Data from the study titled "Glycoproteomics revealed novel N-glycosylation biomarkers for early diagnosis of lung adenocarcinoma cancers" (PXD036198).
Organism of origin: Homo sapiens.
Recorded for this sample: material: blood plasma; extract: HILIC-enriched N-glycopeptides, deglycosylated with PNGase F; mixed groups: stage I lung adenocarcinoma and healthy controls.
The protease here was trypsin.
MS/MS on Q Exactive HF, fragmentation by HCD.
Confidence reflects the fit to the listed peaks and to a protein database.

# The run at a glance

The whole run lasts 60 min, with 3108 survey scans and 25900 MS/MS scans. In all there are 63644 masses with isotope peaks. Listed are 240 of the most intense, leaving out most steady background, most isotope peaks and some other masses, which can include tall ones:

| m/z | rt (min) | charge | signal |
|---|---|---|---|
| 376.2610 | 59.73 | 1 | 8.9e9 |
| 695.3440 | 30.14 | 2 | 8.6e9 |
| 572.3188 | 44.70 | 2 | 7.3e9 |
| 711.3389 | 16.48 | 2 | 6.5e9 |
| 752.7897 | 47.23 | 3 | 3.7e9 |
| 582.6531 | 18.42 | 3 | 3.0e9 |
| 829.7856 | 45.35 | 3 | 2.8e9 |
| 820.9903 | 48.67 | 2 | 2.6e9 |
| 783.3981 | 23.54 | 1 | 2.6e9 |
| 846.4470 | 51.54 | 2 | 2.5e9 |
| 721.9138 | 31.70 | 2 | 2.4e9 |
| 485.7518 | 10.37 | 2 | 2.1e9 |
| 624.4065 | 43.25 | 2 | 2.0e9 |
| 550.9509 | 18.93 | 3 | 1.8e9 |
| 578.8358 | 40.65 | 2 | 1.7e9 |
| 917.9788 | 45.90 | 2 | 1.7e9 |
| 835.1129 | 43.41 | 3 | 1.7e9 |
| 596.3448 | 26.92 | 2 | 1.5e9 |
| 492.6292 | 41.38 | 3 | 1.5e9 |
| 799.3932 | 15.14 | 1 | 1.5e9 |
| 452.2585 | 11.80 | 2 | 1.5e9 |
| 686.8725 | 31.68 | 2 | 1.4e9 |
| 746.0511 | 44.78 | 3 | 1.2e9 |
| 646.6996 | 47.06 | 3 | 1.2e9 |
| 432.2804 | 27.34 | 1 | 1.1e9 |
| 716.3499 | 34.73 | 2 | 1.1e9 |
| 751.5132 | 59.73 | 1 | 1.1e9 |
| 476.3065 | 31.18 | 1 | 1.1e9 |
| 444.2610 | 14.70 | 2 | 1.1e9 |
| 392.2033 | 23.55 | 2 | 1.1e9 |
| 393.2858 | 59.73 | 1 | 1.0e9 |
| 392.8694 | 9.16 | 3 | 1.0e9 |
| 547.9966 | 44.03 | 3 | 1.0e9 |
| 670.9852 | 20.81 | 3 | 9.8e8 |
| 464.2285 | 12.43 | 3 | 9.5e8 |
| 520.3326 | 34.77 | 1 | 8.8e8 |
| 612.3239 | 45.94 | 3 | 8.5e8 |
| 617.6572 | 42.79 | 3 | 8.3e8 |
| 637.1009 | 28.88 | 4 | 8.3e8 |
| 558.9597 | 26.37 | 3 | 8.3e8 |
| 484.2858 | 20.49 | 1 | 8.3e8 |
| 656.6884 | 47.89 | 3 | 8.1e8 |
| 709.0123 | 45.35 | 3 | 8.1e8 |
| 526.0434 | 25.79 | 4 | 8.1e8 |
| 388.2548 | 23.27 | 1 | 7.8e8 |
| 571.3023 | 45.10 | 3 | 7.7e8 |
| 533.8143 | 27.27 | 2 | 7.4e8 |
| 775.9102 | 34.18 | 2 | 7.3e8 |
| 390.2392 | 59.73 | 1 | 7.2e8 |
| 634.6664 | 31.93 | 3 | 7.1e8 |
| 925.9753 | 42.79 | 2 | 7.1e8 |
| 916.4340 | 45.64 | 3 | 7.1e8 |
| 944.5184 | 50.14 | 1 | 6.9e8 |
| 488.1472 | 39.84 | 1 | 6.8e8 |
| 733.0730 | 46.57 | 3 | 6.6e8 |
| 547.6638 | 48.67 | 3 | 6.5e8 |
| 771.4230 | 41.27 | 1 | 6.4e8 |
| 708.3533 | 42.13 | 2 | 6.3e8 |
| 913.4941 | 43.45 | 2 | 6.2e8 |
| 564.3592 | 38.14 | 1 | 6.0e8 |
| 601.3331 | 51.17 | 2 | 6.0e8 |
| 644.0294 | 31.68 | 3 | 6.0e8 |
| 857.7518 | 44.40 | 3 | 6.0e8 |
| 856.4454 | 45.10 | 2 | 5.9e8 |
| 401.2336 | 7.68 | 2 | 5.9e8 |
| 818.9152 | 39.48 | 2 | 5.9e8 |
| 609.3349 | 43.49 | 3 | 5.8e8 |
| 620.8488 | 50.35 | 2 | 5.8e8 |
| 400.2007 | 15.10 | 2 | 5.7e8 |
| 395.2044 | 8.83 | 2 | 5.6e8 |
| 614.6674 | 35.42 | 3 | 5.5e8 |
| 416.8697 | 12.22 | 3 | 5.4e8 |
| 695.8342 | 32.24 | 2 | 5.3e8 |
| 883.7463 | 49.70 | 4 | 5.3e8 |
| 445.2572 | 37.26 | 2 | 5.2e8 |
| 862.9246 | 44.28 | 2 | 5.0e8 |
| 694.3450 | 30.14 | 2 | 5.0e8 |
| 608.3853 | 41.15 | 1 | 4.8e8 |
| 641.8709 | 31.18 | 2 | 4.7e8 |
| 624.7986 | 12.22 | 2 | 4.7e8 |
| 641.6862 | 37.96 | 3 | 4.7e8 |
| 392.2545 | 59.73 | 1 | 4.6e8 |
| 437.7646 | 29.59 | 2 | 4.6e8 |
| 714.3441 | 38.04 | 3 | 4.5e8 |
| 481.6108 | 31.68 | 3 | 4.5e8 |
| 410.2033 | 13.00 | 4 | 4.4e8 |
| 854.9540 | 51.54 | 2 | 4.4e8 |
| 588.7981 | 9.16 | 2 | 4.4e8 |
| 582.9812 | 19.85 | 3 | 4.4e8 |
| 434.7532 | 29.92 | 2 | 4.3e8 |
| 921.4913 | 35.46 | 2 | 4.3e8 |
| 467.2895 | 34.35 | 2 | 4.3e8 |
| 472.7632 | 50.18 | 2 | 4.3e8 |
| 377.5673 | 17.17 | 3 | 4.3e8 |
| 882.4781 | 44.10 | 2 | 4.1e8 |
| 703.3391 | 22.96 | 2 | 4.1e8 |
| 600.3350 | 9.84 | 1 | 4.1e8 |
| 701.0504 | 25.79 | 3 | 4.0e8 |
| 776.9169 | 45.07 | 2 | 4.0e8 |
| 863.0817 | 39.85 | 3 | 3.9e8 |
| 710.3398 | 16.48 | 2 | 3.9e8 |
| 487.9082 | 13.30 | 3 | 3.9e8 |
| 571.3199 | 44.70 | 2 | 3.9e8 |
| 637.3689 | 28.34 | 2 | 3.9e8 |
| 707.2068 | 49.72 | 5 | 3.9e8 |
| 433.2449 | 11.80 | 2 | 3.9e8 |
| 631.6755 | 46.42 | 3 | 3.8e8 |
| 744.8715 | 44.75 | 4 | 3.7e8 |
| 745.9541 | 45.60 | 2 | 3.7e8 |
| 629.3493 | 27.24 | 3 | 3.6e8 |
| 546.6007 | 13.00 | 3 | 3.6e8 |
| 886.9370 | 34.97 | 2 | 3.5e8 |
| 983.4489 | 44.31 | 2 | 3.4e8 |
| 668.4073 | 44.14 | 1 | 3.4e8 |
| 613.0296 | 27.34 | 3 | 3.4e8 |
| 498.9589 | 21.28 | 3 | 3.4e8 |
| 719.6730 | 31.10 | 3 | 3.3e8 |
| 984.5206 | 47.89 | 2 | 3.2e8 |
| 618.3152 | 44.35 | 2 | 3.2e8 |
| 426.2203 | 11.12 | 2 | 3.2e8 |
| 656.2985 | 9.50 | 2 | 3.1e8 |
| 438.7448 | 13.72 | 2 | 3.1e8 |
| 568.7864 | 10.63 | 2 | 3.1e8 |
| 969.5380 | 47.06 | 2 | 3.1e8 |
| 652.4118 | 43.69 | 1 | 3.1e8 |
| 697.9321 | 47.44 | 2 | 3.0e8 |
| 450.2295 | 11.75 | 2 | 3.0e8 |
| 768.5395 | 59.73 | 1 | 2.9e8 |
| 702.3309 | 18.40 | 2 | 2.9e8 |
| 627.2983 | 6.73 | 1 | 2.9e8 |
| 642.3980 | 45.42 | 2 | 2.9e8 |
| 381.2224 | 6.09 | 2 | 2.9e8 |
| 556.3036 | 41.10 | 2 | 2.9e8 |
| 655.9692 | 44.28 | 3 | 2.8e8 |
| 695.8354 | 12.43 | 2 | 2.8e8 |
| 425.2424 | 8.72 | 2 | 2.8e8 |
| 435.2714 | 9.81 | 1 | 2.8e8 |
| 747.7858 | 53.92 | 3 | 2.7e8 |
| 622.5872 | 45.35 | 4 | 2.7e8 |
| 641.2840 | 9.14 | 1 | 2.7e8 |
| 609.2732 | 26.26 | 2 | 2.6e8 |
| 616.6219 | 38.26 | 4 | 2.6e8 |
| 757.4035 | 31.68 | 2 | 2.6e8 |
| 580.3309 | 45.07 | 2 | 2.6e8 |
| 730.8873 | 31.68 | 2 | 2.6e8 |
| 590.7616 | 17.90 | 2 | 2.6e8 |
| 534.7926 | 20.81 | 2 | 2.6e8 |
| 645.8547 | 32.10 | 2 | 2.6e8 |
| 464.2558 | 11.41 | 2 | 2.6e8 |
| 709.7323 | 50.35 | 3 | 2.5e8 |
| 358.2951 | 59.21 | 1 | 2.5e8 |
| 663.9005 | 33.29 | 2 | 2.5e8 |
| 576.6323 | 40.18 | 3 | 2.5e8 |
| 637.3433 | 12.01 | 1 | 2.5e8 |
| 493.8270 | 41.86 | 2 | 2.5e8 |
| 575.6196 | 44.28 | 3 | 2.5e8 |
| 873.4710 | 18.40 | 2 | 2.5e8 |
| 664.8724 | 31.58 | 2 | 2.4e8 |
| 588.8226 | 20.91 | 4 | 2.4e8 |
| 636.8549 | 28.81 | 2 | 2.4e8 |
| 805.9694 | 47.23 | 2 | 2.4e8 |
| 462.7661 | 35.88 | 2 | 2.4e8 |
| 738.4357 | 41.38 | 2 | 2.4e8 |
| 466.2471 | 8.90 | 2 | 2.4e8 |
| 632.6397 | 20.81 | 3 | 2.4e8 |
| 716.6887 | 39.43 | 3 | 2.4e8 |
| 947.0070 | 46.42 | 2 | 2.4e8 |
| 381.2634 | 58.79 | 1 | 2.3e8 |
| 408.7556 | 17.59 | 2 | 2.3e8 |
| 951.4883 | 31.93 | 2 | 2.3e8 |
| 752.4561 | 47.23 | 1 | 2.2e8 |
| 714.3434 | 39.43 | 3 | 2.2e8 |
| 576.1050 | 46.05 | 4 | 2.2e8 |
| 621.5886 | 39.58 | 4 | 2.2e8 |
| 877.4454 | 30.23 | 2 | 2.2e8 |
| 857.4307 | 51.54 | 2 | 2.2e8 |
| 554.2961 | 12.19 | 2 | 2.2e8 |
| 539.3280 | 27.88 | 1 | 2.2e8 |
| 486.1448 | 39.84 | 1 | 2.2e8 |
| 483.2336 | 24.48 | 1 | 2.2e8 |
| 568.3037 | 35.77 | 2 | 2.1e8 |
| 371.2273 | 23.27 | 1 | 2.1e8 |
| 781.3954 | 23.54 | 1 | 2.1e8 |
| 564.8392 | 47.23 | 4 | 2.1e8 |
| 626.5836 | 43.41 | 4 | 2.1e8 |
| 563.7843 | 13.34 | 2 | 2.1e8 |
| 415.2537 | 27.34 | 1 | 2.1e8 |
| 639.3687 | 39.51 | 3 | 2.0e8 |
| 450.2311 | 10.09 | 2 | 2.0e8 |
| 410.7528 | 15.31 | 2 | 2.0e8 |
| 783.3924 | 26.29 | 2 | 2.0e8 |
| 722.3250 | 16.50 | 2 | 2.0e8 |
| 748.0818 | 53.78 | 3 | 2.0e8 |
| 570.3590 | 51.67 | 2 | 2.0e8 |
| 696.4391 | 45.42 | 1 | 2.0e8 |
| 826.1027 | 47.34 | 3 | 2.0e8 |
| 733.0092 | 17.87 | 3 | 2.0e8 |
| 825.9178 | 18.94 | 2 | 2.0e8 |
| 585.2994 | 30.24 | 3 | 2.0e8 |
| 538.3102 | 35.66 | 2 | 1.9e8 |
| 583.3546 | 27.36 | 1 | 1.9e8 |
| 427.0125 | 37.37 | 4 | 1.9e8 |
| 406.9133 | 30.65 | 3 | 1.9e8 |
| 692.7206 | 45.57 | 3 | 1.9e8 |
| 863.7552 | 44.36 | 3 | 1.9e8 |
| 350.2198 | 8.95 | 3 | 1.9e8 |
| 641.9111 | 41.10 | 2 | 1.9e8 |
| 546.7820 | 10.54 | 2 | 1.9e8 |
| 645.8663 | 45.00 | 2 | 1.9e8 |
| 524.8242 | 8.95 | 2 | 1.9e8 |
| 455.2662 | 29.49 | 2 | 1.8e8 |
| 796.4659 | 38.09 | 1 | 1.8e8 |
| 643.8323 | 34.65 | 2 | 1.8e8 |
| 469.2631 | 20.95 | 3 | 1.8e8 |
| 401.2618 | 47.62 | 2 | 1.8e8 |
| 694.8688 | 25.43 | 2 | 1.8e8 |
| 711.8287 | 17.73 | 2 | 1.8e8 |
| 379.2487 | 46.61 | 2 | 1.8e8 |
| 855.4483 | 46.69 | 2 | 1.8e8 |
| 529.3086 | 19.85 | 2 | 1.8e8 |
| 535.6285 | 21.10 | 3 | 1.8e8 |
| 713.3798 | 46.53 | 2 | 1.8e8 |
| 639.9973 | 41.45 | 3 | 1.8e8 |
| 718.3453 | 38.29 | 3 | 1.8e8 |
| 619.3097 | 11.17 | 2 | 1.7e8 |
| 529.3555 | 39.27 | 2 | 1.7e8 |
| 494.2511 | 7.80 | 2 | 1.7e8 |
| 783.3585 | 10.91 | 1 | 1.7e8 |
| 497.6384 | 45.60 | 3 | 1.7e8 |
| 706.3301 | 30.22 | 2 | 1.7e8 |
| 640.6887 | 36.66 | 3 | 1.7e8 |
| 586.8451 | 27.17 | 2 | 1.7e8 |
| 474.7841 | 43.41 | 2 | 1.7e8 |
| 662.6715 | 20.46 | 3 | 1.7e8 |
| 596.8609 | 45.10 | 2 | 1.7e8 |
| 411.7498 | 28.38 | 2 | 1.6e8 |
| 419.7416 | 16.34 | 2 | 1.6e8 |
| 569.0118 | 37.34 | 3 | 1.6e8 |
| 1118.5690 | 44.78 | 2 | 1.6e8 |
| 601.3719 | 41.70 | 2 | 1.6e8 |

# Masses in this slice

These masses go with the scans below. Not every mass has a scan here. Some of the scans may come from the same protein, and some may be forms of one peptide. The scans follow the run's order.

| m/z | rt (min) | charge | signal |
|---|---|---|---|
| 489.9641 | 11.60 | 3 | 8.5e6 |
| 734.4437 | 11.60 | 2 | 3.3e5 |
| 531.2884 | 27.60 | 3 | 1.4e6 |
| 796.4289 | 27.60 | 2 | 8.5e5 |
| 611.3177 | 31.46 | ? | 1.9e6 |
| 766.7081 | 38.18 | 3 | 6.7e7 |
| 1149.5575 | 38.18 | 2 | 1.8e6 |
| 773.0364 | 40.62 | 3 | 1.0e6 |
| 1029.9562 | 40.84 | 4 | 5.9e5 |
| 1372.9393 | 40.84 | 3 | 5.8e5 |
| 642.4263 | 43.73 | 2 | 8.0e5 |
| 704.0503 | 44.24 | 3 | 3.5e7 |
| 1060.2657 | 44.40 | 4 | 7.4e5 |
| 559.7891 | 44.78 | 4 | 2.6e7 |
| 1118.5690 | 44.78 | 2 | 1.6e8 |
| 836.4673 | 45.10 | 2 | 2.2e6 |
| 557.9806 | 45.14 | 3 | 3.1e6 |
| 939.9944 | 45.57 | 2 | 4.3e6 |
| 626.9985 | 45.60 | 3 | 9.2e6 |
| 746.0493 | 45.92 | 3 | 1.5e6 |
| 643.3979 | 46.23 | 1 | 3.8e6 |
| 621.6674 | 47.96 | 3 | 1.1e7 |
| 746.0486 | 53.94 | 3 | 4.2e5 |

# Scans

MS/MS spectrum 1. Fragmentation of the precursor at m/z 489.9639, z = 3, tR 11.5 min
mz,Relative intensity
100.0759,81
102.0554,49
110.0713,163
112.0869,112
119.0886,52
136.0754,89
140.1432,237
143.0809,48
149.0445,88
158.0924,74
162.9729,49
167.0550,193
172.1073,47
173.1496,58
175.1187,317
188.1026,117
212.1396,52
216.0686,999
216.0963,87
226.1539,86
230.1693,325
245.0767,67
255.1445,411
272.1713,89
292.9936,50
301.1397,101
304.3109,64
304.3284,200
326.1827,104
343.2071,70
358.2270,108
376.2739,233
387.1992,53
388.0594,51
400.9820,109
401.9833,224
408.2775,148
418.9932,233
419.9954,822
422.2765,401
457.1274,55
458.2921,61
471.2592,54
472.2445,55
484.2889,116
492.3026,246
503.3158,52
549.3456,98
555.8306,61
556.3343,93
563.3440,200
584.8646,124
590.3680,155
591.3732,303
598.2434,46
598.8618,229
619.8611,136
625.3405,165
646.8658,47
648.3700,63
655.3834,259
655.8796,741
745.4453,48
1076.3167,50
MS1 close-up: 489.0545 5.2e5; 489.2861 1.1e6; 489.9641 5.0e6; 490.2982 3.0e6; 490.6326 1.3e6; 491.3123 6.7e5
Annotation: 112.0869: imm R-NH3; 158.0924: y1-NH3; 172.1073: y3 2+; 175.1187: y1; 230.1693: intact tag; 255.1445: y2-NH3; 272.1713: y2; 326.1827: y3-NH3; 343.2071: y3; 358.2270: b1; 422.2765: b3 2+; 458.2921: a2; 471.2592: y4; 484.2889: precursor-NH3 3+; 555.8306: y8 2+; 563.3440: b6 2+; 598.8618: b7 2+; 625.3405: y6
Best match: [TMT6plex]-QQK[TMT6plex]PGQAPR
P(correct): 0.99
From: Immunoglobulin kappa variable 3-20 (IGKV3-20, P01619) (or a close relative)

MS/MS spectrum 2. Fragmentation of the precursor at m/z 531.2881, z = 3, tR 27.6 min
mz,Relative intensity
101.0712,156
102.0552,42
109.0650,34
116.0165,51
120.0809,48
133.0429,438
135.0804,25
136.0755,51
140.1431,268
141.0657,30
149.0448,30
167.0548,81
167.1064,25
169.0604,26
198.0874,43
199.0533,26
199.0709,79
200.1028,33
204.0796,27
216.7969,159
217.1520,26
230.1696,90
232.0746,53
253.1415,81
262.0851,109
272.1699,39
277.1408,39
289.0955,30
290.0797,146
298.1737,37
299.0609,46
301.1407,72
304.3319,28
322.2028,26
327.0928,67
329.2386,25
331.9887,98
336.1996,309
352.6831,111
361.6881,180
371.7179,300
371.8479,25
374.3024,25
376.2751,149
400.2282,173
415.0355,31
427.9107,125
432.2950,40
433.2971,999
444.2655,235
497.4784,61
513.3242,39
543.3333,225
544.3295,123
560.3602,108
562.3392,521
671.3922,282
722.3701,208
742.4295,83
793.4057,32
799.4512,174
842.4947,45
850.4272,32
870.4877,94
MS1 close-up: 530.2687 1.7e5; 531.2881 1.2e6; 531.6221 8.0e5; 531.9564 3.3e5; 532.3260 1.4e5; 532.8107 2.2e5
Annotation: 101.0712: imm Q; 102.0552: imm E; 133.0429: imm C(cam); 200.1028: int QA; 204.0796: int AC[Carbamidomethyl]-CO; 217.1520: y2 2+; 230.1696: intact tag; 232.0746: int AC[Carbamidomethyl]; 262.0851: int C[Carbamidomethyl]E-CO; 289.0955: int GAC[Carbamidomethyl]; 290.0797: int C[Carbamidomethyl]E; 329.2386: b1; 352.6831: y4-H2O 2+; 361.6881: y4 2+; 376.2751: y1; 433.2971: y2; 444.2655: b2; 543.3333: b3; 544.3295: y3-H2O; 562.3392: y3; 671.3922: b4; 722.3701: y4; 742.4295: b5; 793.4057: y5; 799.4512: b6; 842.4947: a7; 850.4272: y6; 870.4877: b7
Best match: [TMT6plex]-VDVQAGAC[Carbamidomethyl]EGK[TMT6plex]
P(correct): 0.99
From: Complement C4-A (C4A, P0C0L4) (or a close relative)

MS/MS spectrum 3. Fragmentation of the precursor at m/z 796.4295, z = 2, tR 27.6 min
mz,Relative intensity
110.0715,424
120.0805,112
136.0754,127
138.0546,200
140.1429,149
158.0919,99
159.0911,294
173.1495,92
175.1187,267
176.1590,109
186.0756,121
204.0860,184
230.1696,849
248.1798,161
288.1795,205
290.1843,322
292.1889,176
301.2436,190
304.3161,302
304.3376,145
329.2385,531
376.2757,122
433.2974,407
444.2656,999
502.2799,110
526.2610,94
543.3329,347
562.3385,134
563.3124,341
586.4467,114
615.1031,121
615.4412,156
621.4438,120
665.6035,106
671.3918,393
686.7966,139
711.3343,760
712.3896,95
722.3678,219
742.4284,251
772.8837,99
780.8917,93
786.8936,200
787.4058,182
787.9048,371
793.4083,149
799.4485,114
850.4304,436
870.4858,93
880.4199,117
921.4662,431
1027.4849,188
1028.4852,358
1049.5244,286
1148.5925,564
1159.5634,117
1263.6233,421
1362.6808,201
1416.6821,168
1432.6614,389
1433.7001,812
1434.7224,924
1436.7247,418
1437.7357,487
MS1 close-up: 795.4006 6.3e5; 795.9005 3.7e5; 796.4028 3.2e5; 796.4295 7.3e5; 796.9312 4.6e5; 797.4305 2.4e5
The same neutral mass as scan 2, in a different charge state and at about the same time. Recurring here: that scan's b6, b7, y1, y2, y3, y4, y5 and y6.
Annotation: 230.1696: intact tag; 301.2436: a1; 329.2385: b1; 376.2757: y1; 433.2974: y2; 444.2656: b2; 543.3329: b3; 562.3385: y3; 671.3918: b4; 722.3678: y4; 742.4284: b5; 793.4083: y5; 799.4485: b6; 850.4304: y6; 870.4858: b7; 921.4662: y7; 1049.5244: y8; 1148.5925: y9; 1159.5634: b9; 1263.6233: y10
Best match: [TMT6plex]-VDVQAGAC[Carbamidomethyl]EGK[TMT6plex]
P(correct): 0.99
From: Complement C4-A (C4A, P0C0L4) (or a close relative)

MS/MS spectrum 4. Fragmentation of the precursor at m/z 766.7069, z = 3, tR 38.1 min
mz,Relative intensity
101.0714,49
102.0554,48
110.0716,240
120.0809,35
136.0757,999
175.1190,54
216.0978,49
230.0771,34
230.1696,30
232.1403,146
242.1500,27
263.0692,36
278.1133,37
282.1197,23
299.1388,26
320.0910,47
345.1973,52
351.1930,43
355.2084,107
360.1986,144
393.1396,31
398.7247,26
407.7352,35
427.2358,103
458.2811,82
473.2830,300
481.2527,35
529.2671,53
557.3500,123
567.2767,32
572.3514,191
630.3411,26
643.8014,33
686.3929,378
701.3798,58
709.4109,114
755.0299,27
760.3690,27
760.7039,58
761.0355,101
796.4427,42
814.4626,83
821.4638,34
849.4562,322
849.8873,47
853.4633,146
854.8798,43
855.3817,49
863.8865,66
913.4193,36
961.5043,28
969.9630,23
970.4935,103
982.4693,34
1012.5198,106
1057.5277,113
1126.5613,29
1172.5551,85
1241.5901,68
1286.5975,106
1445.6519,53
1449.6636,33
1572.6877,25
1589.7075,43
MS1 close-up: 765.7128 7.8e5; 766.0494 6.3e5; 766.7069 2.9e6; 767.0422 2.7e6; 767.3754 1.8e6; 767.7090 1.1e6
Annotation: 101.0714: imm Q; 102.0554: imm E; 110.0716: imm H; 136.0757: imm Y; 175.1190: y1; 230.0771: int ND; 230.1696: intact tag; 232.1403: y2; 242.1500: int LQ; 278.1133: int YN; 282.1197: int GSH; 345.1973: b1; 355.2084: y6 2+; 360.1986: y3; 393.1396: int YND; 398.7247: y7 2+; 427.2358: y8 2+; 458.2811: b2; 473.2830: y4; 557.3500: b3; 572.3514: y5; 686.3929: b4; 709.4109: y6; 760.3690: precursor-NH3 3+; 760.7039: precursor-NH3 3+ 13C; 761.0355: precursor-NH3 3+ 13C2; 796.4427: y7; 821.4638: a5; 849.4562: b5; 853.4633: y8; 1012.5198: b6; 1126.5613: b7; 1241.5901: b8
Best match: [TMT6plex]-DIVEYYNDSN[Deamidated]GSHVLQGR as its M+2 isotope
P(correct): 0.85
From: Zinc-alpha-2-glycoprotein (AZGP1, P25311)

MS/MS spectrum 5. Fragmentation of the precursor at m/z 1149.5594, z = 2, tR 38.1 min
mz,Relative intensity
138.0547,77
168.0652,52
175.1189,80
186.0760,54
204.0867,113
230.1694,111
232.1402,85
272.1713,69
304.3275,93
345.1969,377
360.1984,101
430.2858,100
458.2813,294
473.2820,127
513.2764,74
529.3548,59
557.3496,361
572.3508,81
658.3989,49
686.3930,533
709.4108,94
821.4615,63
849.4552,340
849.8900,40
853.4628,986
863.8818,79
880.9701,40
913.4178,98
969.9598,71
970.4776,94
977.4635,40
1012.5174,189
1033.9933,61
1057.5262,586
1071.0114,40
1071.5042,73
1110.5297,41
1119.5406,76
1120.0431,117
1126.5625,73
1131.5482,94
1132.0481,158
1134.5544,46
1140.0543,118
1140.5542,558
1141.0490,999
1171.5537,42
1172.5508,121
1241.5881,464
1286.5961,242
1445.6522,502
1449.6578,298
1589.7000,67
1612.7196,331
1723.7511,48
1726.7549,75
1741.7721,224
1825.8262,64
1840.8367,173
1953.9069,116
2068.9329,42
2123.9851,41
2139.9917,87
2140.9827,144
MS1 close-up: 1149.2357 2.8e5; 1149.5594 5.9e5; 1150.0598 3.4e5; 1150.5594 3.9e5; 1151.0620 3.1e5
Annotation: 175.1189: y1; 230.1694: intact tag; 232.1402: y2; 345.1969: b1; 360.1984: y3; 430.2858: a2; 458.2813: b2; 473.2820: y4; 529.3548: a3; 557.3496: b3; 572.3508: y5; 658.3989: a4; 686.3930: b4; 709.4108: y6; 821.4615: a5; 849.4552: b5; 853.4628: y8; 1012.5174: b6; 1126.5625: b7; 1241.5881: b8
Best match: [TMT6plex]-DIVEYYNDSN[Deamidated]GSHVLQGR as its M+2 isotope
P(correct): 0.80
Close rivals: [TMT6plex]-DIVEYYNDSNGSHVLQGR as its M+3 isotope (prob. 0.05)
A deamidated peptide is hard to tell from a heavier isotope of the unmodified one.
From: Zinc-alpha-2-glycoprotein (AZGP1, P25311)

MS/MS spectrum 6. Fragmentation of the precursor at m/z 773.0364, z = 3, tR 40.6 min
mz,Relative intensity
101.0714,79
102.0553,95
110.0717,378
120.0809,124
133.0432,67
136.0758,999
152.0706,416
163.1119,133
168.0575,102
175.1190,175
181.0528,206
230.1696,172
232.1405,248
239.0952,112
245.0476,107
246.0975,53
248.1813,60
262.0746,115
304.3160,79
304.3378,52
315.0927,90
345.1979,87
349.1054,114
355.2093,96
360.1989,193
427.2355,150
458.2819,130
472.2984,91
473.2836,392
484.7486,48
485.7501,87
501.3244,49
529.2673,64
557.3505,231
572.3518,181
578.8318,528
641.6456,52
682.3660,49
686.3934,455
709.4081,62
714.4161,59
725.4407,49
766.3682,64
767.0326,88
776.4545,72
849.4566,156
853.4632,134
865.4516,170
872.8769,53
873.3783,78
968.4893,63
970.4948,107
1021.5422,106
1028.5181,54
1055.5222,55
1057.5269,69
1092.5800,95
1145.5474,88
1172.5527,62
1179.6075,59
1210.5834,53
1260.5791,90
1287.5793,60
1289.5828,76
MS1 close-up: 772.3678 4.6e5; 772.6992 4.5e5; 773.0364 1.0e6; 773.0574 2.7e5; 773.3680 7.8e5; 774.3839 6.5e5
Annotation: 101.0714: imm Q; 102.0553: imm E; 110.0717: imm H; 136.0758: imm Y; 175.1190: y1; 230.1696: intact tag; 232.1405: y2; 345.1979: b1; 355.2093: y6 2+; 360.1989: y3; 427.2355: y8 2+; 458.2819: b2; 473.2836: y4; 557.3505: b3; 572.3518: y5; 686.3934: b4; 709.4081: y6; 767.0326: precursor-H2O 3+; 849.4566: b5; 853.4632: y8; 873.3783: b13 2+; 1287.5793: y12-H2O
Best match: [TMT6plex]-DIVEYYNDSNGSHVLQGR, carrying a sodium ion in place of a proton (+21.982 Da) at an undetermined site
P(correct): 0.90
From: Zinc-alpha-2-glycoprotein (AZGP1, P25311)

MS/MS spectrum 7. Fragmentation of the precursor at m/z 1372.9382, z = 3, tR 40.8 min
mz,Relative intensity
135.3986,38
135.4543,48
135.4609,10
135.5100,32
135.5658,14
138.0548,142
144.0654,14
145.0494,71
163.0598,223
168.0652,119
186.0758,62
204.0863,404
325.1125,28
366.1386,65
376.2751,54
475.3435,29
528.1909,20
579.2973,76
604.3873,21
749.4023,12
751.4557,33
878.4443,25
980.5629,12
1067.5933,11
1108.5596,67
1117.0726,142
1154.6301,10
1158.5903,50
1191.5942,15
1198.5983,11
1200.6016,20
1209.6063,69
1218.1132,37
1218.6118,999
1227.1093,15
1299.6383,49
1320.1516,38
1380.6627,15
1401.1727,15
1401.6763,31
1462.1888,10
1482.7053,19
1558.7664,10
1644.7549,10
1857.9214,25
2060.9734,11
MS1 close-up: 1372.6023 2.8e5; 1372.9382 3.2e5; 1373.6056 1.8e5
Annotation: 138.0548: ox HexNAc fragment; 144.0654: ox HexNAc fragment; 168.0652: ox HexNAc-2H2O; 186.0758: ox HexNAc-H2O; 204.0863: ox HexNAc; 366.1386: ox HexHexNAc; 376.2751: y1; 475.3435: y2; 528.1909: ox Hex2HexNAc; 579.2973: b3; 604.3873: y3; 749.4023: b5; 751.4557: y4; 878.4443: b6; 980.5629: y6; 1067.5933: y7; 1117.0726: Y0 2+; 1154.6301: y8; 1218.6118: Y1 2+; 1320.1516: Y2 2+; 1401.1727: Y3 2+; 1401.6763: Y3 2+ 13C
Best match: [TMT6plex]-FSDGLESNSSTQFEVK[TMT6plex], glycosylated (about 1882 Da of glycan, composition uncertain), taking the precursor as the M+2 isotope peak
P(correct): 0.90
From: Complement C4-A (C4A, P0C0L4) (or a close relative)

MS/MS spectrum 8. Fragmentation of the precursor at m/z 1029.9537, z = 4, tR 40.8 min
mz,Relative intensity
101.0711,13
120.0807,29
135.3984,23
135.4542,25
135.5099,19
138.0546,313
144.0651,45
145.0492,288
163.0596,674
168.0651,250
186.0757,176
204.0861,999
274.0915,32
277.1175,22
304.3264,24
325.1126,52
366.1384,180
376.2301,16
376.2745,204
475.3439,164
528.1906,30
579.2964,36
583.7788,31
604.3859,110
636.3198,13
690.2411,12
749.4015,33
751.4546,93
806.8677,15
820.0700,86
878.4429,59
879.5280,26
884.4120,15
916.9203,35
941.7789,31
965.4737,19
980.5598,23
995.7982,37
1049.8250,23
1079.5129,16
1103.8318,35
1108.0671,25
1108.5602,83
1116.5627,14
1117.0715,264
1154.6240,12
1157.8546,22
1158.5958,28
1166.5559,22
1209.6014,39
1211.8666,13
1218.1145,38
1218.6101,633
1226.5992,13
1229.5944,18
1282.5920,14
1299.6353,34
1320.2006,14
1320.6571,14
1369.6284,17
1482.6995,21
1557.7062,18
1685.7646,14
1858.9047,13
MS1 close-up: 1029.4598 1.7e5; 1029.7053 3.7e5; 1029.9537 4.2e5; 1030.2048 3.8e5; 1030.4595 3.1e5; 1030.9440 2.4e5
Annotation: 101.0711: imm Q; 120.0807: imm F; 138.0546: ox HexNAc fragment; 144.0651: ox HexNAc fragment; 168.0651: ox HexNAc-2H2O; 186.0757: ox HexNAc-H2O; 204.0861: ox HexNAc; 274.0915: ox NeuAc-H2O; 277.1175: int FE; 366.1384: ox HexHexNAc; 376.2301: y4 2+; 376.2745: y1; 475.3439: y2; 528.1906: ox Hex2HexNAc; 579.2964: b3; 604.3859: y3; 636.3198: b4; 749.4015: b5; 751.4546: y4; 878.4429: b6; 965.4737: b7; 980.5598: y6; 1079.5129: b8; 1117.0715: Y0 2+; 1154.6240: y8; 1166.5559: b9; 1218.6101: Y1 2+; 1482.6995: b12
Best match: [TMT6plex]-FSDGLESNSSTQFEVK[TMT6plex] carrying about 1882 Da of N-glycan of unsettled composition, taking the precursor as the M+2 isotope peak
P(correct): 0.90
From: Complement C4-A (C4A, P0C0L4) (or a close relative)

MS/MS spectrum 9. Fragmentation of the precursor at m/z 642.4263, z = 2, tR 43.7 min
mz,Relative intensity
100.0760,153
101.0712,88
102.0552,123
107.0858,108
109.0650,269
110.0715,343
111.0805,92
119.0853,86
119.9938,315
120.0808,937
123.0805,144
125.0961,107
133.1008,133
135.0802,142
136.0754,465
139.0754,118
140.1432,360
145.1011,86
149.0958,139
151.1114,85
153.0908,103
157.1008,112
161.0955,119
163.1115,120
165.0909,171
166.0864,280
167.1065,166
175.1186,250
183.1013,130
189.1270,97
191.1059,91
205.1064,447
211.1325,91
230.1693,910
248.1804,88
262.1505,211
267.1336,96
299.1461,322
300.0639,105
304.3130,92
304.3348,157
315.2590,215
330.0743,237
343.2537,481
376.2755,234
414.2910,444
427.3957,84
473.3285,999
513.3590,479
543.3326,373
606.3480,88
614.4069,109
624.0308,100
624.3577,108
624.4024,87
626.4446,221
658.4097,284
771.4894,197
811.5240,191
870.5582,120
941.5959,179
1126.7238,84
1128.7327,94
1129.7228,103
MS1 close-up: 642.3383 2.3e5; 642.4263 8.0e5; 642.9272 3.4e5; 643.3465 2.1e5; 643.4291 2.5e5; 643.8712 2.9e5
Annotation: 101.0712: imm Q; 230.1693: intact tag; 315.2590: a1; 343.2537: b1; 376.2755: y1; 473.3285: y2; 513.3590: b2; 626.4446: b3; 658.4097: y4; 771.4894: y5; 811.5240: b5; 941.5959: y6
Best match: [TMT6plex]-IK[Acetyl]IGQPK[TMT6plex]
P(correct): 0.15
Close rivals: [TMT6plex]-IK[Acetyl]GIQPK[TMT6plex] (prob. 0.10)
The order of two neighbouring residues is in doubt.

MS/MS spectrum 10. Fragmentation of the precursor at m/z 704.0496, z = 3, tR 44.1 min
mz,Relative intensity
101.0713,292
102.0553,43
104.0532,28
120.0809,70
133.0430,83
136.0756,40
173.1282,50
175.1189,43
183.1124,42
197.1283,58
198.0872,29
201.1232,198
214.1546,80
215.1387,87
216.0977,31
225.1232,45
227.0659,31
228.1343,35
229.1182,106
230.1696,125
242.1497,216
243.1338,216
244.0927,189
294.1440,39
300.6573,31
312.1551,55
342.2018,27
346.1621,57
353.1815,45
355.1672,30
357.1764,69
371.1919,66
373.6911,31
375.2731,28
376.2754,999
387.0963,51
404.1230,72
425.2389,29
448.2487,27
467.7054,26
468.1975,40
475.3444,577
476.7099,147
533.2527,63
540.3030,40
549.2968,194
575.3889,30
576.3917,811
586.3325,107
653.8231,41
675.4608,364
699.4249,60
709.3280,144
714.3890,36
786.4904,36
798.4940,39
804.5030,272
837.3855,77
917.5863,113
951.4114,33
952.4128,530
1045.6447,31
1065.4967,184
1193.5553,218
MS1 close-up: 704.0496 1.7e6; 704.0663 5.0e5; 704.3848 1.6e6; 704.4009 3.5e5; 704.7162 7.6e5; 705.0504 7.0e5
Annotation: 101.0713: imm Q; 102.0553: imm E; 133.0430: imm C(cam); 173.1282: int VT-CO; 183.1124: int VT-H2O; 201.1232: int VT; 214.1546: int LQ-CO; 215.1387: int IE-CO; 216.0977: int QD-CO; 225.1232: int IE-H2O; 229.1182: int DL; 230.1696: intact tag; 242.1497: int LQ; 243.1338: int IE; 244.0927: int QD; 342.2018: int IEV; 353.1815: int QIE-H2O; 357.1764: int QDL; 371.1919: int QIE; 376.2754: y1; 404.1230: int C[Carbamidomethyl]QD; 475.3444: y2; 576.3917: y3; 675.4608: y4; 786.4904: y5-H2O; 804.5030: y5; 917.5863: y6; 1045.6447: y7
Best match: [TMT6plex]-N[Deamidated]TTC[Carbamidomethyl]QDLQIEVTVK[TMT6plex] as its M+2 isotope
P(correct): 0.50
Close rivals: [TMT6plex]-NTTC[Carbamidomethyl]QDLQIEVTVK[TMT6plex] as its M+3 isotope (prob. 0.30); [TMT6plex]-NTTC[Carbamidomethyl]Q[Deamidated]DLQIEVTVK[TMT6plex] as its M+2 isotope (prob. 0.10)
A deamidated peptide is hard to tell from a heavier isotope of the unmodified one.
From: Complement C4-A (C4A, P0C0L4) (or a close relative)

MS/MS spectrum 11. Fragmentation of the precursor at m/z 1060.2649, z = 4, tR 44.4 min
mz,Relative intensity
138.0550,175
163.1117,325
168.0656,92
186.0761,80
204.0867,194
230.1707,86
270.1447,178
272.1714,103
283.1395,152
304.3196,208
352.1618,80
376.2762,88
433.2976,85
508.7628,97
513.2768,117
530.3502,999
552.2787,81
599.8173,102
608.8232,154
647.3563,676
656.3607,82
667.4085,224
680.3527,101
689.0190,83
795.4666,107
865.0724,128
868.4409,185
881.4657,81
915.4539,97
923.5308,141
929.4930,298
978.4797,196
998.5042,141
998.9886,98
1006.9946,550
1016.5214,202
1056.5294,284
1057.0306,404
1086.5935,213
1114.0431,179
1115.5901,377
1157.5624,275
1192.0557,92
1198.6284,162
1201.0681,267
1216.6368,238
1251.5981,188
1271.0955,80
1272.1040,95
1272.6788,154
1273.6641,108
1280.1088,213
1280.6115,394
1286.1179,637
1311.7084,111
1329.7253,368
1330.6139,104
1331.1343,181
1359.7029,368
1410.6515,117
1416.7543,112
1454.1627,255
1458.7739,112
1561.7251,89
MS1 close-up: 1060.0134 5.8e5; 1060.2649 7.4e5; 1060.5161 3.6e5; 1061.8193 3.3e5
Annotation: 230.1707: intact tag; 283.1395: int PGQ; 376.2762: y1; 433.2976: y2; 530.3502: y3; 647.3563: b5; 667.4085: y4; 680.3527: y9 2+; 795.4666: y5; 868.4409: y12 2+; 923.5308: y6; 929.4930: b8; 978.4797: y14 2+; 998.5042: b9-H2O; 1006.9946: y15 2+; 1016.5214: b9; 1056.5294: y16 2+; 1057.0306: y16 2+ 13C; 1086.5935: y7; 1114.0431: y17 2+; 1115.5901: b10; 1157.5624: y18 2+; 1198.6284: b11-H2O; 1201.0681: y19 2+; 1216.6368: b11; 1251.5981: y20 2+; 1271.0955: y21-H2O 2+; 1272.6788: y8; 1280.1088: y21 2+; 1280.6115: y21 2+ 13C; 1311.7084: b12-H2O; 1329.7253: b12; 1359.7029: y9; 1410.6515: y23 2+; 1416.7543: b13; 1454.1627: y24 2+; 1458.7739: y10
Best match: [TMT6plex]-SVSGSPGQSVTISC[Carbamidomethyl]TGTSSDVGGYNYVSWYQQHPGK[TMT6plex] as its M+2 isotope
P(correct): 0.99
From: Immunoglobulin lambda variable 2-11 (IGLV2-11, P01706)

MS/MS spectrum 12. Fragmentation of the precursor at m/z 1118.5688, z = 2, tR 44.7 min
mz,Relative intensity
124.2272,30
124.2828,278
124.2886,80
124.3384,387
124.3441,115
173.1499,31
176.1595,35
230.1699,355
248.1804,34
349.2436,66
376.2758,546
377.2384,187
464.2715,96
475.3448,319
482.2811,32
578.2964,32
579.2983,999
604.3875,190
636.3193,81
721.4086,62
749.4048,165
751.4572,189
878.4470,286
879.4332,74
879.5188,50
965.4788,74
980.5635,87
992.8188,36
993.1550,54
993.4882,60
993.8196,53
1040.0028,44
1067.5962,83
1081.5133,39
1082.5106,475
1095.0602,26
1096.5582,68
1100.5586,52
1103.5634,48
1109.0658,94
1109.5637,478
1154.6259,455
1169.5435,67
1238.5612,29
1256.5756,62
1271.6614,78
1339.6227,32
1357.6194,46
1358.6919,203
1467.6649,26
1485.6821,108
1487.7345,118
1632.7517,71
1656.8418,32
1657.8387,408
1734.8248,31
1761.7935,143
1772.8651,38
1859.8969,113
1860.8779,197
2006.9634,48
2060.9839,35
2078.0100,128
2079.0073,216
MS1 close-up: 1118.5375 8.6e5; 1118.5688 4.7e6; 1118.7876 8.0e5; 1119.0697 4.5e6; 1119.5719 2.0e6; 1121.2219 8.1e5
Annotation: 230.1699: intact tag; 349.2436: a1; 376.2758: y1; 377.2384: b1; 464.2715: b2; 475.3448: y2; 579.2983: b3; 604.3875: y3; 636.3193: b4; 721.4086: a5; 749.4048: b5; 751.4572: y4; 878.4470: b6; 879.5188: y5; 965.4788: b7; 980.5635: y6; 1067.5962: y7; 1154.6259: y8
Best match: [TMT6plex]-FSDGLESN[Deamidated]SSTQFEVK[TMT6plex] as its M+2 isotope
P(correct): 0.65
Close rivals: [TMT6plex]-FSDGLESNSSTQFEVK[TMT6plex] as its M+3 isotope (prob. 0.25)
A deamidated peptide is hard to tell from a heavier isotope of the unmodified one.
From: Complement C4-A (C4A, P0C0L4) (or a close relative)

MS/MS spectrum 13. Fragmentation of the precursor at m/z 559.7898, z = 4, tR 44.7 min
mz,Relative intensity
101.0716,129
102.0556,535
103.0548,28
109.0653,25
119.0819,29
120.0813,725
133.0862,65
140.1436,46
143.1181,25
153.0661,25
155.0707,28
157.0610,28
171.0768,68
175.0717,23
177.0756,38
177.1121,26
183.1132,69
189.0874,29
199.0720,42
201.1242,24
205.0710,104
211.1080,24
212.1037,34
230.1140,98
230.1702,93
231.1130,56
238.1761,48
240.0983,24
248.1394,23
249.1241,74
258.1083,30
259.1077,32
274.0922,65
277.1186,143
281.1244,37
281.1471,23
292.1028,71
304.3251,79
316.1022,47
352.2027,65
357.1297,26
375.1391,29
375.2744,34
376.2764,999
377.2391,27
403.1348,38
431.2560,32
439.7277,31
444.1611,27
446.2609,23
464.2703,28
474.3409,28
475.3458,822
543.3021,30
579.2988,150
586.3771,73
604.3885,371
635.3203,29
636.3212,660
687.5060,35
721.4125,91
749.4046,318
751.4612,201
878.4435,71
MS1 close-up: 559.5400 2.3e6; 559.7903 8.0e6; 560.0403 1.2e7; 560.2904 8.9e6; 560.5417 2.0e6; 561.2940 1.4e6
Annotation: 101.0716: imm Q; 102.0556: imm E; 120.0813: imm F; 157.0610: int SS-H2O; 171.0768: int ST-H2O; 175.0717: int SS; 189.0874: int ST; 212.1037: int TQ-H2O; 230.1140: int TQ; 230.1702: intact tag; 238.1761: y2 2+; 249.1241: int FE-CO; 259.1077: int FE-H2O; 277.1186: int FE; 376.2764: y1; 377.2391: b1; 431.2560: y5-H2O 2+; 446.2609: b2-H2O; 464.2703: b2; 475.3458: y2; 579.2988: b3; 586.3771: y3-H2O; 604.3885: y3; 636.3212: b4; 721.4125: a5; 749.4046: b5; 751.4612: y4; 878.4435: b6
Best match: [TMT6plex]-FSDGLESNSSTQFEVK[TMT6plex] as its M+3 isotope
P(correct): 0.70
Close rivals: [TMT6plex]-FSDGLESN[Deamidated]SSTQFEVK[TMT6plex] as its M+2 isotope (prob. 0.25); [TMT6plex]-FSDGLESNSSTQ[Deamidated]FEVK[TMT6plex] as its M+2 isotope (prob. 0.05)
A deamidated peptide is hard to tell from a heavier isotope of the unmodified one.
From: Complement C4-A (C4A, P0C0L4) (or a close relative)

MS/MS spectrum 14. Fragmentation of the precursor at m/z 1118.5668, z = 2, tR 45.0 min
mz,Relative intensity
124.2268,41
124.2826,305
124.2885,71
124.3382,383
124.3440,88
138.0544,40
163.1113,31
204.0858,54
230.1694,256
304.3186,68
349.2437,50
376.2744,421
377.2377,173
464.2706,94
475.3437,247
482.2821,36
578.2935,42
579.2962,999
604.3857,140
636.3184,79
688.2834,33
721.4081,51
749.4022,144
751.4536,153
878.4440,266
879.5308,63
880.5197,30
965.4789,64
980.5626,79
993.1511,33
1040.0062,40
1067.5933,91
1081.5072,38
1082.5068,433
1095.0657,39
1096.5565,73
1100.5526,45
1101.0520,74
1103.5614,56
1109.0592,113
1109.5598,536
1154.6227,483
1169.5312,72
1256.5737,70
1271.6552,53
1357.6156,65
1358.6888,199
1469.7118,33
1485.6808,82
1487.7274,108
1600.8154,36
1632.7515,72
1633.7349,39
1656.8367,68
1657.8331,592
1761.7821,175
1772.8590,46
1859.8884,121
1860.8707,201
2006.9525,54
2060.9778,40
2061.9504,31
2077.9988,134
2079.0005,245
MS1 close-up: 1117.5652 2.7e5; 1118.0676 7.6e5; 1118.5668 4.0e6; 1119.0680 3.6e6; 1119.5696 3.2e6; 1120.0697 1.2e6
Annotation: 230.1694: intact tag; 349.2437: a1; 376.2744: y1; 377.2377: b1; 464.2706: b2; 475.3437: y2; 579.2962: b3; 604.3857: y3; 636.3184: b4; 721.4081: a5; 749.4022: b5; 751.4536: y4; 878.4440: b6; 965.4789: b7; 980.5626: y6; 1067.5933: y7; 1109.0592: precursor-NH3 2+; 1109.5598: precursor-NH3 2+ 13C; 1154.6227: y8
Best match: [TMT6plex]-FSDGLESN[Deamidated]SSTQFEVK[TMT6plex] as its M+2 isotope
P(correct): 0.75
Close rivals: [TMT6plex]-FSDGLESNSSTQFEVK[TMT6plex] as its M+3 isotope (prob. 0.15)
A deamidated peptide is hard to tell from a heavier isotope of the unmodified one.
From: Complement C4-A (C4A, P0C0L4) (or a close relative)

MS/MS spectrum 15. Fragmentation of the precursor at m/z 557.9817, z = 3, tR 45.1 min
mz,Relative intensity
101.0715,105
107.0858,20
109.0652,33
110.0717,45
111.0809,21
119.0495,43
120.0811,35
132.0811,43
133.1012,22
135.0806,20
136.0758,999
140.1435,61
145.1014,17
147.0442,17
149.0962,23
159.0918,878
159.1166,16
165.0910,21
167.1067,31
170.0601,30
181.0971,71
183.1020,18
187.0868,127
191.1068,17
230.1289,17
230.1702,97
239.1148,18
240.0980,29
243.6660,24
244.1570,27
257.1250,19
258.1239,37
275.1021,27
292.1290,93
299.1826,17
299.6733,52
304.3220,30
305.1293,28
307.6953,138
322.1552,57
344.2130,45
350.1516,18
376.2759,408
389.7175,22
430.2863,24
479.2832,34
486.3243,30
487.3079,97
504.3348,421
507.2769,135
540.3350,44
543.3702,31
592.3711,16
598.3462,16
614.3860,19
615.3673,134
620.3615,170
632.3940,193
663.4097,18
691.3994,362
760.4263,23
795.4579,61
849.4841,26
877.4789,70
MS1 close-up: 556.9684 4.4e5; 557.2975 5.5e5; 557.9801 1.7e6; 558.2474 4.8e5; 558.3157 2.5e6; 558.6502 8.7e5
Annotation: 101.0715: imm Q; 136.0758: imm Y; 159.0918: imm W; 230.1289: int AW-CO; 230.1702: intact tag; 244.1570: y2-NH3 2+; 257.1250: int QQ; 258.1239: int AW; 292.1290: int YQ; 322.1552: int WY-CO; 344.2130: b1; 350.1516: int WY; 376.2759: y1; 389.7175: y4-NH3 2+; 479.2832: a2; 486.3243: y2-H2O; 487.3079: y2-NH3; 504.3348: y2; 507.2769: b2; 592.3711: a3; 614.3860: y3-H2O; 615.3673: y3-NH3; 620.3615: b3; 632.3940: y3; 691.3994: b4; 795.4579: y4; 849.4841: a5; 877.4789: b5
Best match: [TMT6plex]-NYLAWYQQK[TMT6plex]
P(correct): 0.99
From: Immunoglobulin kappa variable 4-1 (IGKV4-1, P06312) (or a close relative)

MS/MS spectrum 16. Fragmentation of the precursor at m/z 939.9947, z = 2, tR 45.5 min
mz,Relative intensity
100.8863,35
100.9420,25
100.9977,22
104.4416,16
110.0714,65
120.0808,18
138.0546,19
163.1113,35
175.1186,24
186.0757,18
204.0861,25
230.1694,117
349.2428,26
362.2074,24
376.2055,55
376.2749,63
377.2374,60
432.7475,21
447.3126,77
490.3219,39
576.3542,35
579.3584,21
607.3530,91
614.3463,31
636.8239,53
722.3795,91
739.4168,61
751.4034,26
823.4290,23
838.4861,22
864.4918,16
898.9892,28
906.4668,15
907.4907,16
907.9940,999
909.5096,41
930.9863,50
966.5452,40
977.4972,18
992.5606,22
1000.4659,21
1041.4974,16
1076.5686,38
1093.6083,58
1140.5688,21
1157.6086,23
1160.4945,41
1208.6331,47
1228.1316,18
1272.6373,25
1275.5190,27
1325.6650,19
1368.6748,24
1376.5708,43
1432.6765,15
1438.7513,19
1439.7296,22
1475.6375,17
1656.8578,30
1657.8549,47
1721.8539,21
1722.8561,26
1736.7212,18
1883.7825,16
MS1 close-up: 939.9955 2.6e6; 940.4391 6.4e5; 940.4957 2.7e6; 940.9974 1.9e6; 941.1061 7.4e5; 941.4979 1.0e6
Annotation: 120.0808: imm F; 230.1694: intact tag; 349.2428: a1; 376.2749: y1; 377.2374: b1; 447.3126: y2; 490.3219: b2; 576.3542: y3; 636.8239: y9 2+; 739.4168: y4; 838.4861: y5; 992.5606: y7-CH4SO; 1093.6083: y8-CH4SO; 1140.5688: y8-NH3; 1157.6086: y8; 1208.6331: y9-CH4SO; 1272.6373: y9; 1368.6748: y10-H2O
Best match: [TMT6plex]-FLNDTM[Oxidation]AVYEAK[TMT6plex] as its M+3 isotope
P(correct): 0.55
Close rivals: [TMT6plex]-FLN[Deamidated]DTM[Oxidation]AVYEAK[TMT6plex] as its M+2 isotope (prob. 0.40)
A deamidated peptide is hard to tell from a heavier isotope of the unmodified one.
From: Kallistatin (SERPINA4, P29622)

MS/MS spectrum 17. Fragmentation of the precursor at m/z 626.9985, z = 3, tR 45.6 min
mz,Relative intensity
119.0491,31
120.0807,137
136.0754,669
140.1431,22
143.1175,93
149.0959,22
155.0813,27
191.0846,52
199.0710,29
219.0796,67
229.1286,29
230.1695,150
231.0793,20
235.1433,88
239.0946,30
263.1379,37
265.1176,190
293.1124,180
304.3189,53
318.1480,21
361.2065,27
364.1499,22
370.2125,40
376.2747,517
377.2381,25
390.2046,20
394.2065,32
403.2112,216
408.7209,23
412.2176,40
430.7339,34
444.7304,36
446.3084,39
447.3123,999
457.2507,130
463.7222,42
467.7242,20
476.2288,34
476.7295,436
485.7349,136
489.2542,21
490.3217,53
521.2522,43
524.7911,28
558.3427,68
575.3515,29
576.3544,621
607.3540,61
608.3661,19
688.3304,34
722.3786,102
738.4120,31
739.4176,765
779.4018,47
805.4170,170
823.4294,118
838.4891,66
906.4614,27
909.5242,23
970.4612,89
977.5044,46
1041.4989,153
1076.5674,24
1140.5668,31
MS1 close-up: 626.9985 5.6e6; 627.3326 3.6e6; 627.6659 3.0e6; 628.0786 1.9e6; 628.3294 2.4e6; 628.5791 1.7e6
Annotation: 120.0807: imm F; 136.0754: imm Y; 191.0846: int M[Oxidation]A-CO; 219.0796: int M[Oxidation]A; 230.1695: intact tag; 235.1433: int VY-CO; 263.1379: int VY; 265.1176: int YE-CO; 293.1124: int YE; 318.1480: int M[Oxidation]AV; 361.2065: y4-H2O 2+; 364.1499: int YEA; 370.2125: y4 2+; 376.2747: y1; 377.2381: b1; 447.3123: y2; 490.3217: b2; 558.3427: y3-H2O; 576.3544: y3; 739.4176: y4; 838.4891: y5; 909.5242: y6
Best match: [TMT6plex]-FLN[Deamidated]DTM[Oxidation]AVYEAK[TMT6plex] as its M+2 isotope
P(correct): 0.60
Close rivals: [TMT6plex]-FLNDTM[Oxidation]AVYEAK[TMT6plex] as its M+3 isotope (prob. 0.30)
A deamidated peptide is hard to tell from a heavier isotope of the unmodified one.
From: Kallistatin (SERPINA4, P29622)

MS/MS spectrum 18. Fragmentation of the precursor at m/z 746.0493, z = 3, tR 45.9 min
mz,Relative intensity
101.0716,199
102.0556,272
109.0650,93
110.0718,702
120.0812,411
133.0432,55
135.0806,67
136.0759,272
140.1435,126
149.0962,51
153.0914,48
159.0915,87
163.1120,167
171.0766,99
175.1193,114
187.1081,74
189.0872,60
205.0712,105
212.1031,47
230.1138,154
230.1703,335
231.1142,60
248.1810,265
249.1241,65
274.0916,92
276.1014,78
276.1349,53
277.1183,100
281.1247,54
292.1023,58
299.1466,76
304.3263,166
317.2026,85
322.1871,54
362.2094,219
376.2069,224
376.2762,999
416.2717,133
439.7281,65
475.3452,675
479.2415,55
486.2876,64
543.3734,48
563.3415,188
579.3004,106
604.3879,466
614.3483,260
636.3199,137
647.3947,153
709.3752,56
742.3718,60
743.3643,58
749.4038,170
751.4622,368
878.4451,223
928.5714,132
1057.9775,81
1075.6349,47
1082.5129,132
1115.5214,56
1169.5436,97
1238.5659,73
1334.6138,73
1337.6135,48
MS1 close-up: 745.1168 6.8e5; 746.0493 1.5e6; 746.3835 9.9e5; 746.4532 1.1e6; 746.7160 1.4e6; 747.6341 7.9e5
Annotation: 101.0716: imm Q; 102.0556: imm E; 120.0812: imm F; 230.1703: intact tag; 376.2762: y1; 475.3452: y2; 579.3004: b3; 604.3879: y3; 636.3199: b4; 743.3643: y11 2+; 749.4038: b5; 751.4622: y4; 878.4451: b6; 1337.6135: b11-H2O
Best match: [TMT6plex]-FSDGLESN[Deamidated]SSTQFEVK[TMT6plex] as its M+2 isotope
P(correct): 0.50
Close rivals: [TMT6plex]-FSDGLESNSSTQFEVK[TMT6plex] as its M+3 isotope (prob. 0.30)
A deamidated peptide is hard to tell from a heavier isotope of the unmodified one.
From: Complement C4-A (C4A, P0C0L4) (or a close relative)

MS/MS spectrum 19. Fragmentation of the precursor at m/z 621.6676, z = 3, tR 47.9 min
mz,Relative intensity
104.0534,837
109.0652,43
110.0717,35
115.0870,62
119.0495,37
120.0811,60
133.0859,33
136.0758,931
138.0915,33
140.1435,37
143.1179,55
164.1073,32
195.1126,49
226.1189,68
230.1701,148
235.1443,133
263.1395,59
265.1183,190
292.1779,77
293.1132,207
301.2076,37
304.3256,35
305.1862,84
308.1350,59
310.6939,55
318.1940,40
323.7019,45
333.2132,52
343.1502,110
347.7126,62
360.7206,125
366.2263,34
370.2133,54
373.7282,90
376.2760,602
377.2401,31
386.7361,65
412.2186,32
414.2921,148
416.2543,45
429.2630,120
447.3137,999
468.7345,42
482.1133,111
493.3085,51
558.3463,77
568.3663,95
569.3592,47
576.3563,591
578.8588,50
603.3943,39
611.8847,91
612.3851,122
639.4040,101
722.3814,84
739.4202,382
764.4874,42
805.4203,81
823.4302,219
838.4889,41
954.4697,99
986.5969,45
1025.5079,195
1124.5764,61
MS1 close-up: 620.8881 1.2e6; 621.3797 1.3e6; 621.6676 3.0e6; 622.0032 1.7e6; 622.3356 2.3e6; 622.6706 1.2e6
Annotation: 104.0534: imm M; 120.0811: imm F; 136.0758: imm Y; 230.1701: intact tag; 235.1443: int VY-CO; 263.1395: int VY; 265.1183: int YE-CO; 293.1132: int YE; 370.2133: y4 2+; 376.2760: y1; 377.2401: b1; 447.3137: y2; 558.3463: y3-H2O; 576.3563: y3; 739.4202: y4; 838.4889: y5
Best match: [TMT6plex]-FLN[Deamidated]DTMAVYEAK[TMT6plex] as its M+2 isotope
P(correct): 0.55
Close rivals: [TMT6plex]-FLNDTMAVYEAK[TMT6plex] as its M+3 isotope (prob. 0.30)
A deamidated peptide is hard to tell from a heavier isotope of the unmodified one.
From: Kallistatin (SERPINA4, P29622)

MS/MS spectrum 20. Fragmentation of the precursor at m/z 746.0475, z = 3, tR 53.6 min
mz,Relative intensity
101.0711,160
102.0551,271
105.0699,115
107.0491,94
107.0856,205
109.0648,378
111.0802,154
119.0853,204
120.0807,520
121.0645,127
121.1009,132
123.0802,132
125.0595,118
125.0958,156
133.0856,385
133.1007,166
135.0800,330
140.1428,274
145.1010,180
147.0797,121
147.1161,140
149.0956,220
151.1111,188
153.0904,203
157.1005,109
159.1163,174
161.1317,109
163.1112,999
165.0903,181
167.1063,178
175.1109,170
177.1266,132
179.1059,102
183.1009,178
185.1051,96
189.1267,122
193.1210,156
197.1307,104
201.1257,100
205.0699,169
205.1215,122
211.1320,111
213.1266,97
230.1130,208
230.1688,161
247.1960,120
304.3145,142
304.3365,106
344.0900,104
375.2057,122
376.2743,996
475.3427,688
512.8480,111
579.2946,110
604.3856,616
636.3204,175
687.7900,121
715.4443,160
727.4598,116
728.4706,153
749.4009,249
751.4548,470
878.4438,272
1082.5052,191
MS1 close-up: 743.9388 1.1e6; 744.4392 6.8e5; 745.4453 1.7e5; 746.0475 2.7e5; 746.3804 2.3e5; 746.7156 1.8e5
Annotation: 101.0711: imm Q; 102.0551: imm E; 120.0807: imm F; 230.1688: intact tag; 376.2743: y1; 475.3427: y2; 579.2946: b3; 604.3856: y3; 636.3204: b4; 749.4009: b5; 751.4548: y4; 878.4438: b6
Best match: [TMT6plex]-FSDGLESN[Deamidated]SSTQFEVK[TMT6plex] as its M+2 isotope
P(correct): 0.55
Close rivals: [TMT6plex]-FSDGLESNSSTQFEVK[TMT6plex] as its M+3 isotope (prob. 0.25); [TMT6plex]-FSDGLESNSSTQ[Deamidated]FEVK[TMT6plex] as its M+2 isotope (prob. 0.10)
A deamidated peptide is hard to tell from a heavier isotope of the unmodified one.
From: Complement C4-A (C4A, P0C0L4) (or a close relative)

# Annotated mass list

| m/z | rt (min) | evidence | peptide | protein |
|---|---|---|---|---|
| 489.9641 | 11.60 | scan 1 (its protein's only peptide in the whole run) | [TMT6plex]-QQK[TMT6plex]PGQAPR | IGKV3-20 (or a close relative) (rests on one peptide) |
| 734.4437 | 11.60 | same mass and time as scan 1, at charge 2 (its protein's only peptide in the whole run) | [TMT6plex]-QQK[TMT6plex]PGQAPR | IGKV3-20 (or a close relative) (rests on one peptide) |
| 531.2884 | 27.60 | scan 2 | [TMT6plex]-VDVQAGAC[Carbamidomethyl]EGK[TMT6plex] | C4A (or a close relative) |
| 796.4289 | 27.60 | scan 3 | [TMT6plex]-VDVQAGAC[Carbamidomethyl]EGK[TMT6plex] | C4A (or a close relative) |
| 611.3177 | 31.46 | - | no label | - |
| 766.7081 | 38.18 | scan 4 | [TMT6plex]-DIVEYYNDSN[Deamidated]GSHVLQGR as its M+2 isotope | AZGP1 |
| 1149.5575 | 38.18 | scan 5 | [TMT6plex]-DIVEYYNDSN[Deamidated]GSHVLQGR as its M+2 isotope (uncertain) | AZGP1 |
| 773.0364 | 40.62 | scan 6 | [TMT6plex]-DIVEYYNDSNGSHVLQGR and a sodium ion in place of a proton (+21.982 Da), position not fixed by the fragments | AZGP1 |
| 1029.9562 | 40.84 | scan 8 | [TMT6plex]-FSDGLESNSSTQFEVK[TMT6plex] carrying about 1882 Da of N-glycan of unsettled composition, taking the precursor as the M+2 isotope peak | C4A (or a close relative) |
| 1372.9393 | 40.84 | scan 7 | [TMT6plex]-FSDGLESNSSTQFEVK[TMT6plex] carrying about 1882 Da of N-glycan of unsettled composition, taking the precursor as the M+2 isotope peak | C4A (or a close relative) |
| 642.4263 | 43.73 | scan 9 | [TMT6plex]-IK[Acetyl]IGQPK[TMT6plex] (only a guess) | - |
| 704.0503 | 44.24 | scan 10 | [TMT6plex]-N[Deamidated]TTC[Carbamidomethyl]QDLQIEVTVK[TMT6plex] as its M+2 isotope (uncertain) | C4A (or a close relative) |
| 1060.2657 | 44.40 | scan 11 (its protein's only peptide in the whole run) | [TMT6plex]-SVSGSPGQSVTISC[Carbamidomethyl]TGTSSDVGGYNYVSWYQQHPGK[TMT6plex] as its M+2 isotope | IGLV2-11 (rests on one peptide) |
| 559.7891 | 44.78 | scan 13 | [TMT6plex]-FSDGLESNSSTQFEVK[TMT6plex] as its M+3 isotope (uncertain) | C4A (or a close relative) |
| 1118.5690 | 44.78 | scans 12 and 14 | [TMT6plex]-FSDGLESN[Deamidated]SSTQFEVK[TMT6plex] as its M+2 isotope (uncertain) | C4A (or a close relative) |
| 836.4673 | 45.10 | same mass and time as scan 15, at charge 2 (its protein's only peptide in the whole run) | [TMT6plex]-NYLAWYQQK[TMT6plex] | IGKV4-1 (or a close relative) (rests on one peptide) |
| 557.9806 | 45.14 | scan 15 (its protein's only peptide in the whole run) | [TMT6plex]-NYLAWYQQK[TMT6plex] | IGKV4-1 (or a close relative) (rests on one peptide) |
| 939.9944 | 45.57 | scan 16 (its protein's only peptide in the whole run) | [TMT6plex]-FLNDTM[Oxidation]AVYEAK[TMT6plex] as its M+3 isotope (uncertain) | SERPINA4 (rests on one peptide) |
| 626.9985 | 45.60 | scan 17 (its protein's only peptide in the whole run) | [TMT6plex]-FLN[Deamidated]DTM[Oxidation]AVYEAK[TMT6plex] as its M+2 isotope (uncertain) | SERPINA4 (rests on one peptide) |
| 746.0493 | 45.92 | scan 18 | [TMT6plex]-FSDGLESN[Deamidated]SSTQFEVK[TMT6plex] as its M+2 isotope (uncertain) | C4A (or a close relative) |
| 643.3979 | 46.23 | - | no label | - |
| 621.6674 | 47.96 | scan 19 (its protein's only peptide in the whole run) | [TMT6plex]-FLN[Deamidated]DTMAVYEAK[TMT6plex] as its M+2 isotope (uncertain) | SERPINA4 (rests on one peptide) |
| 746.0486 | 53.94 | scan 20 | [TMT6plex]-FSDGLESN[Deamidated]SSTQFEVK[TMT6plex] as its M+2 isotope (uncertain) | C4A (or a close relative) |

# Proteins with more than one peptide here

- Scans 2, 3, 7, 8, 10, 12, 13, 14, 18 and 20: 3 peptides of Complement C4-A (C4A, P0C0L4). These scans cover residues 219-234, 560-570 and 1391-1404 of its 1744 residues. Each could also come from a close relative.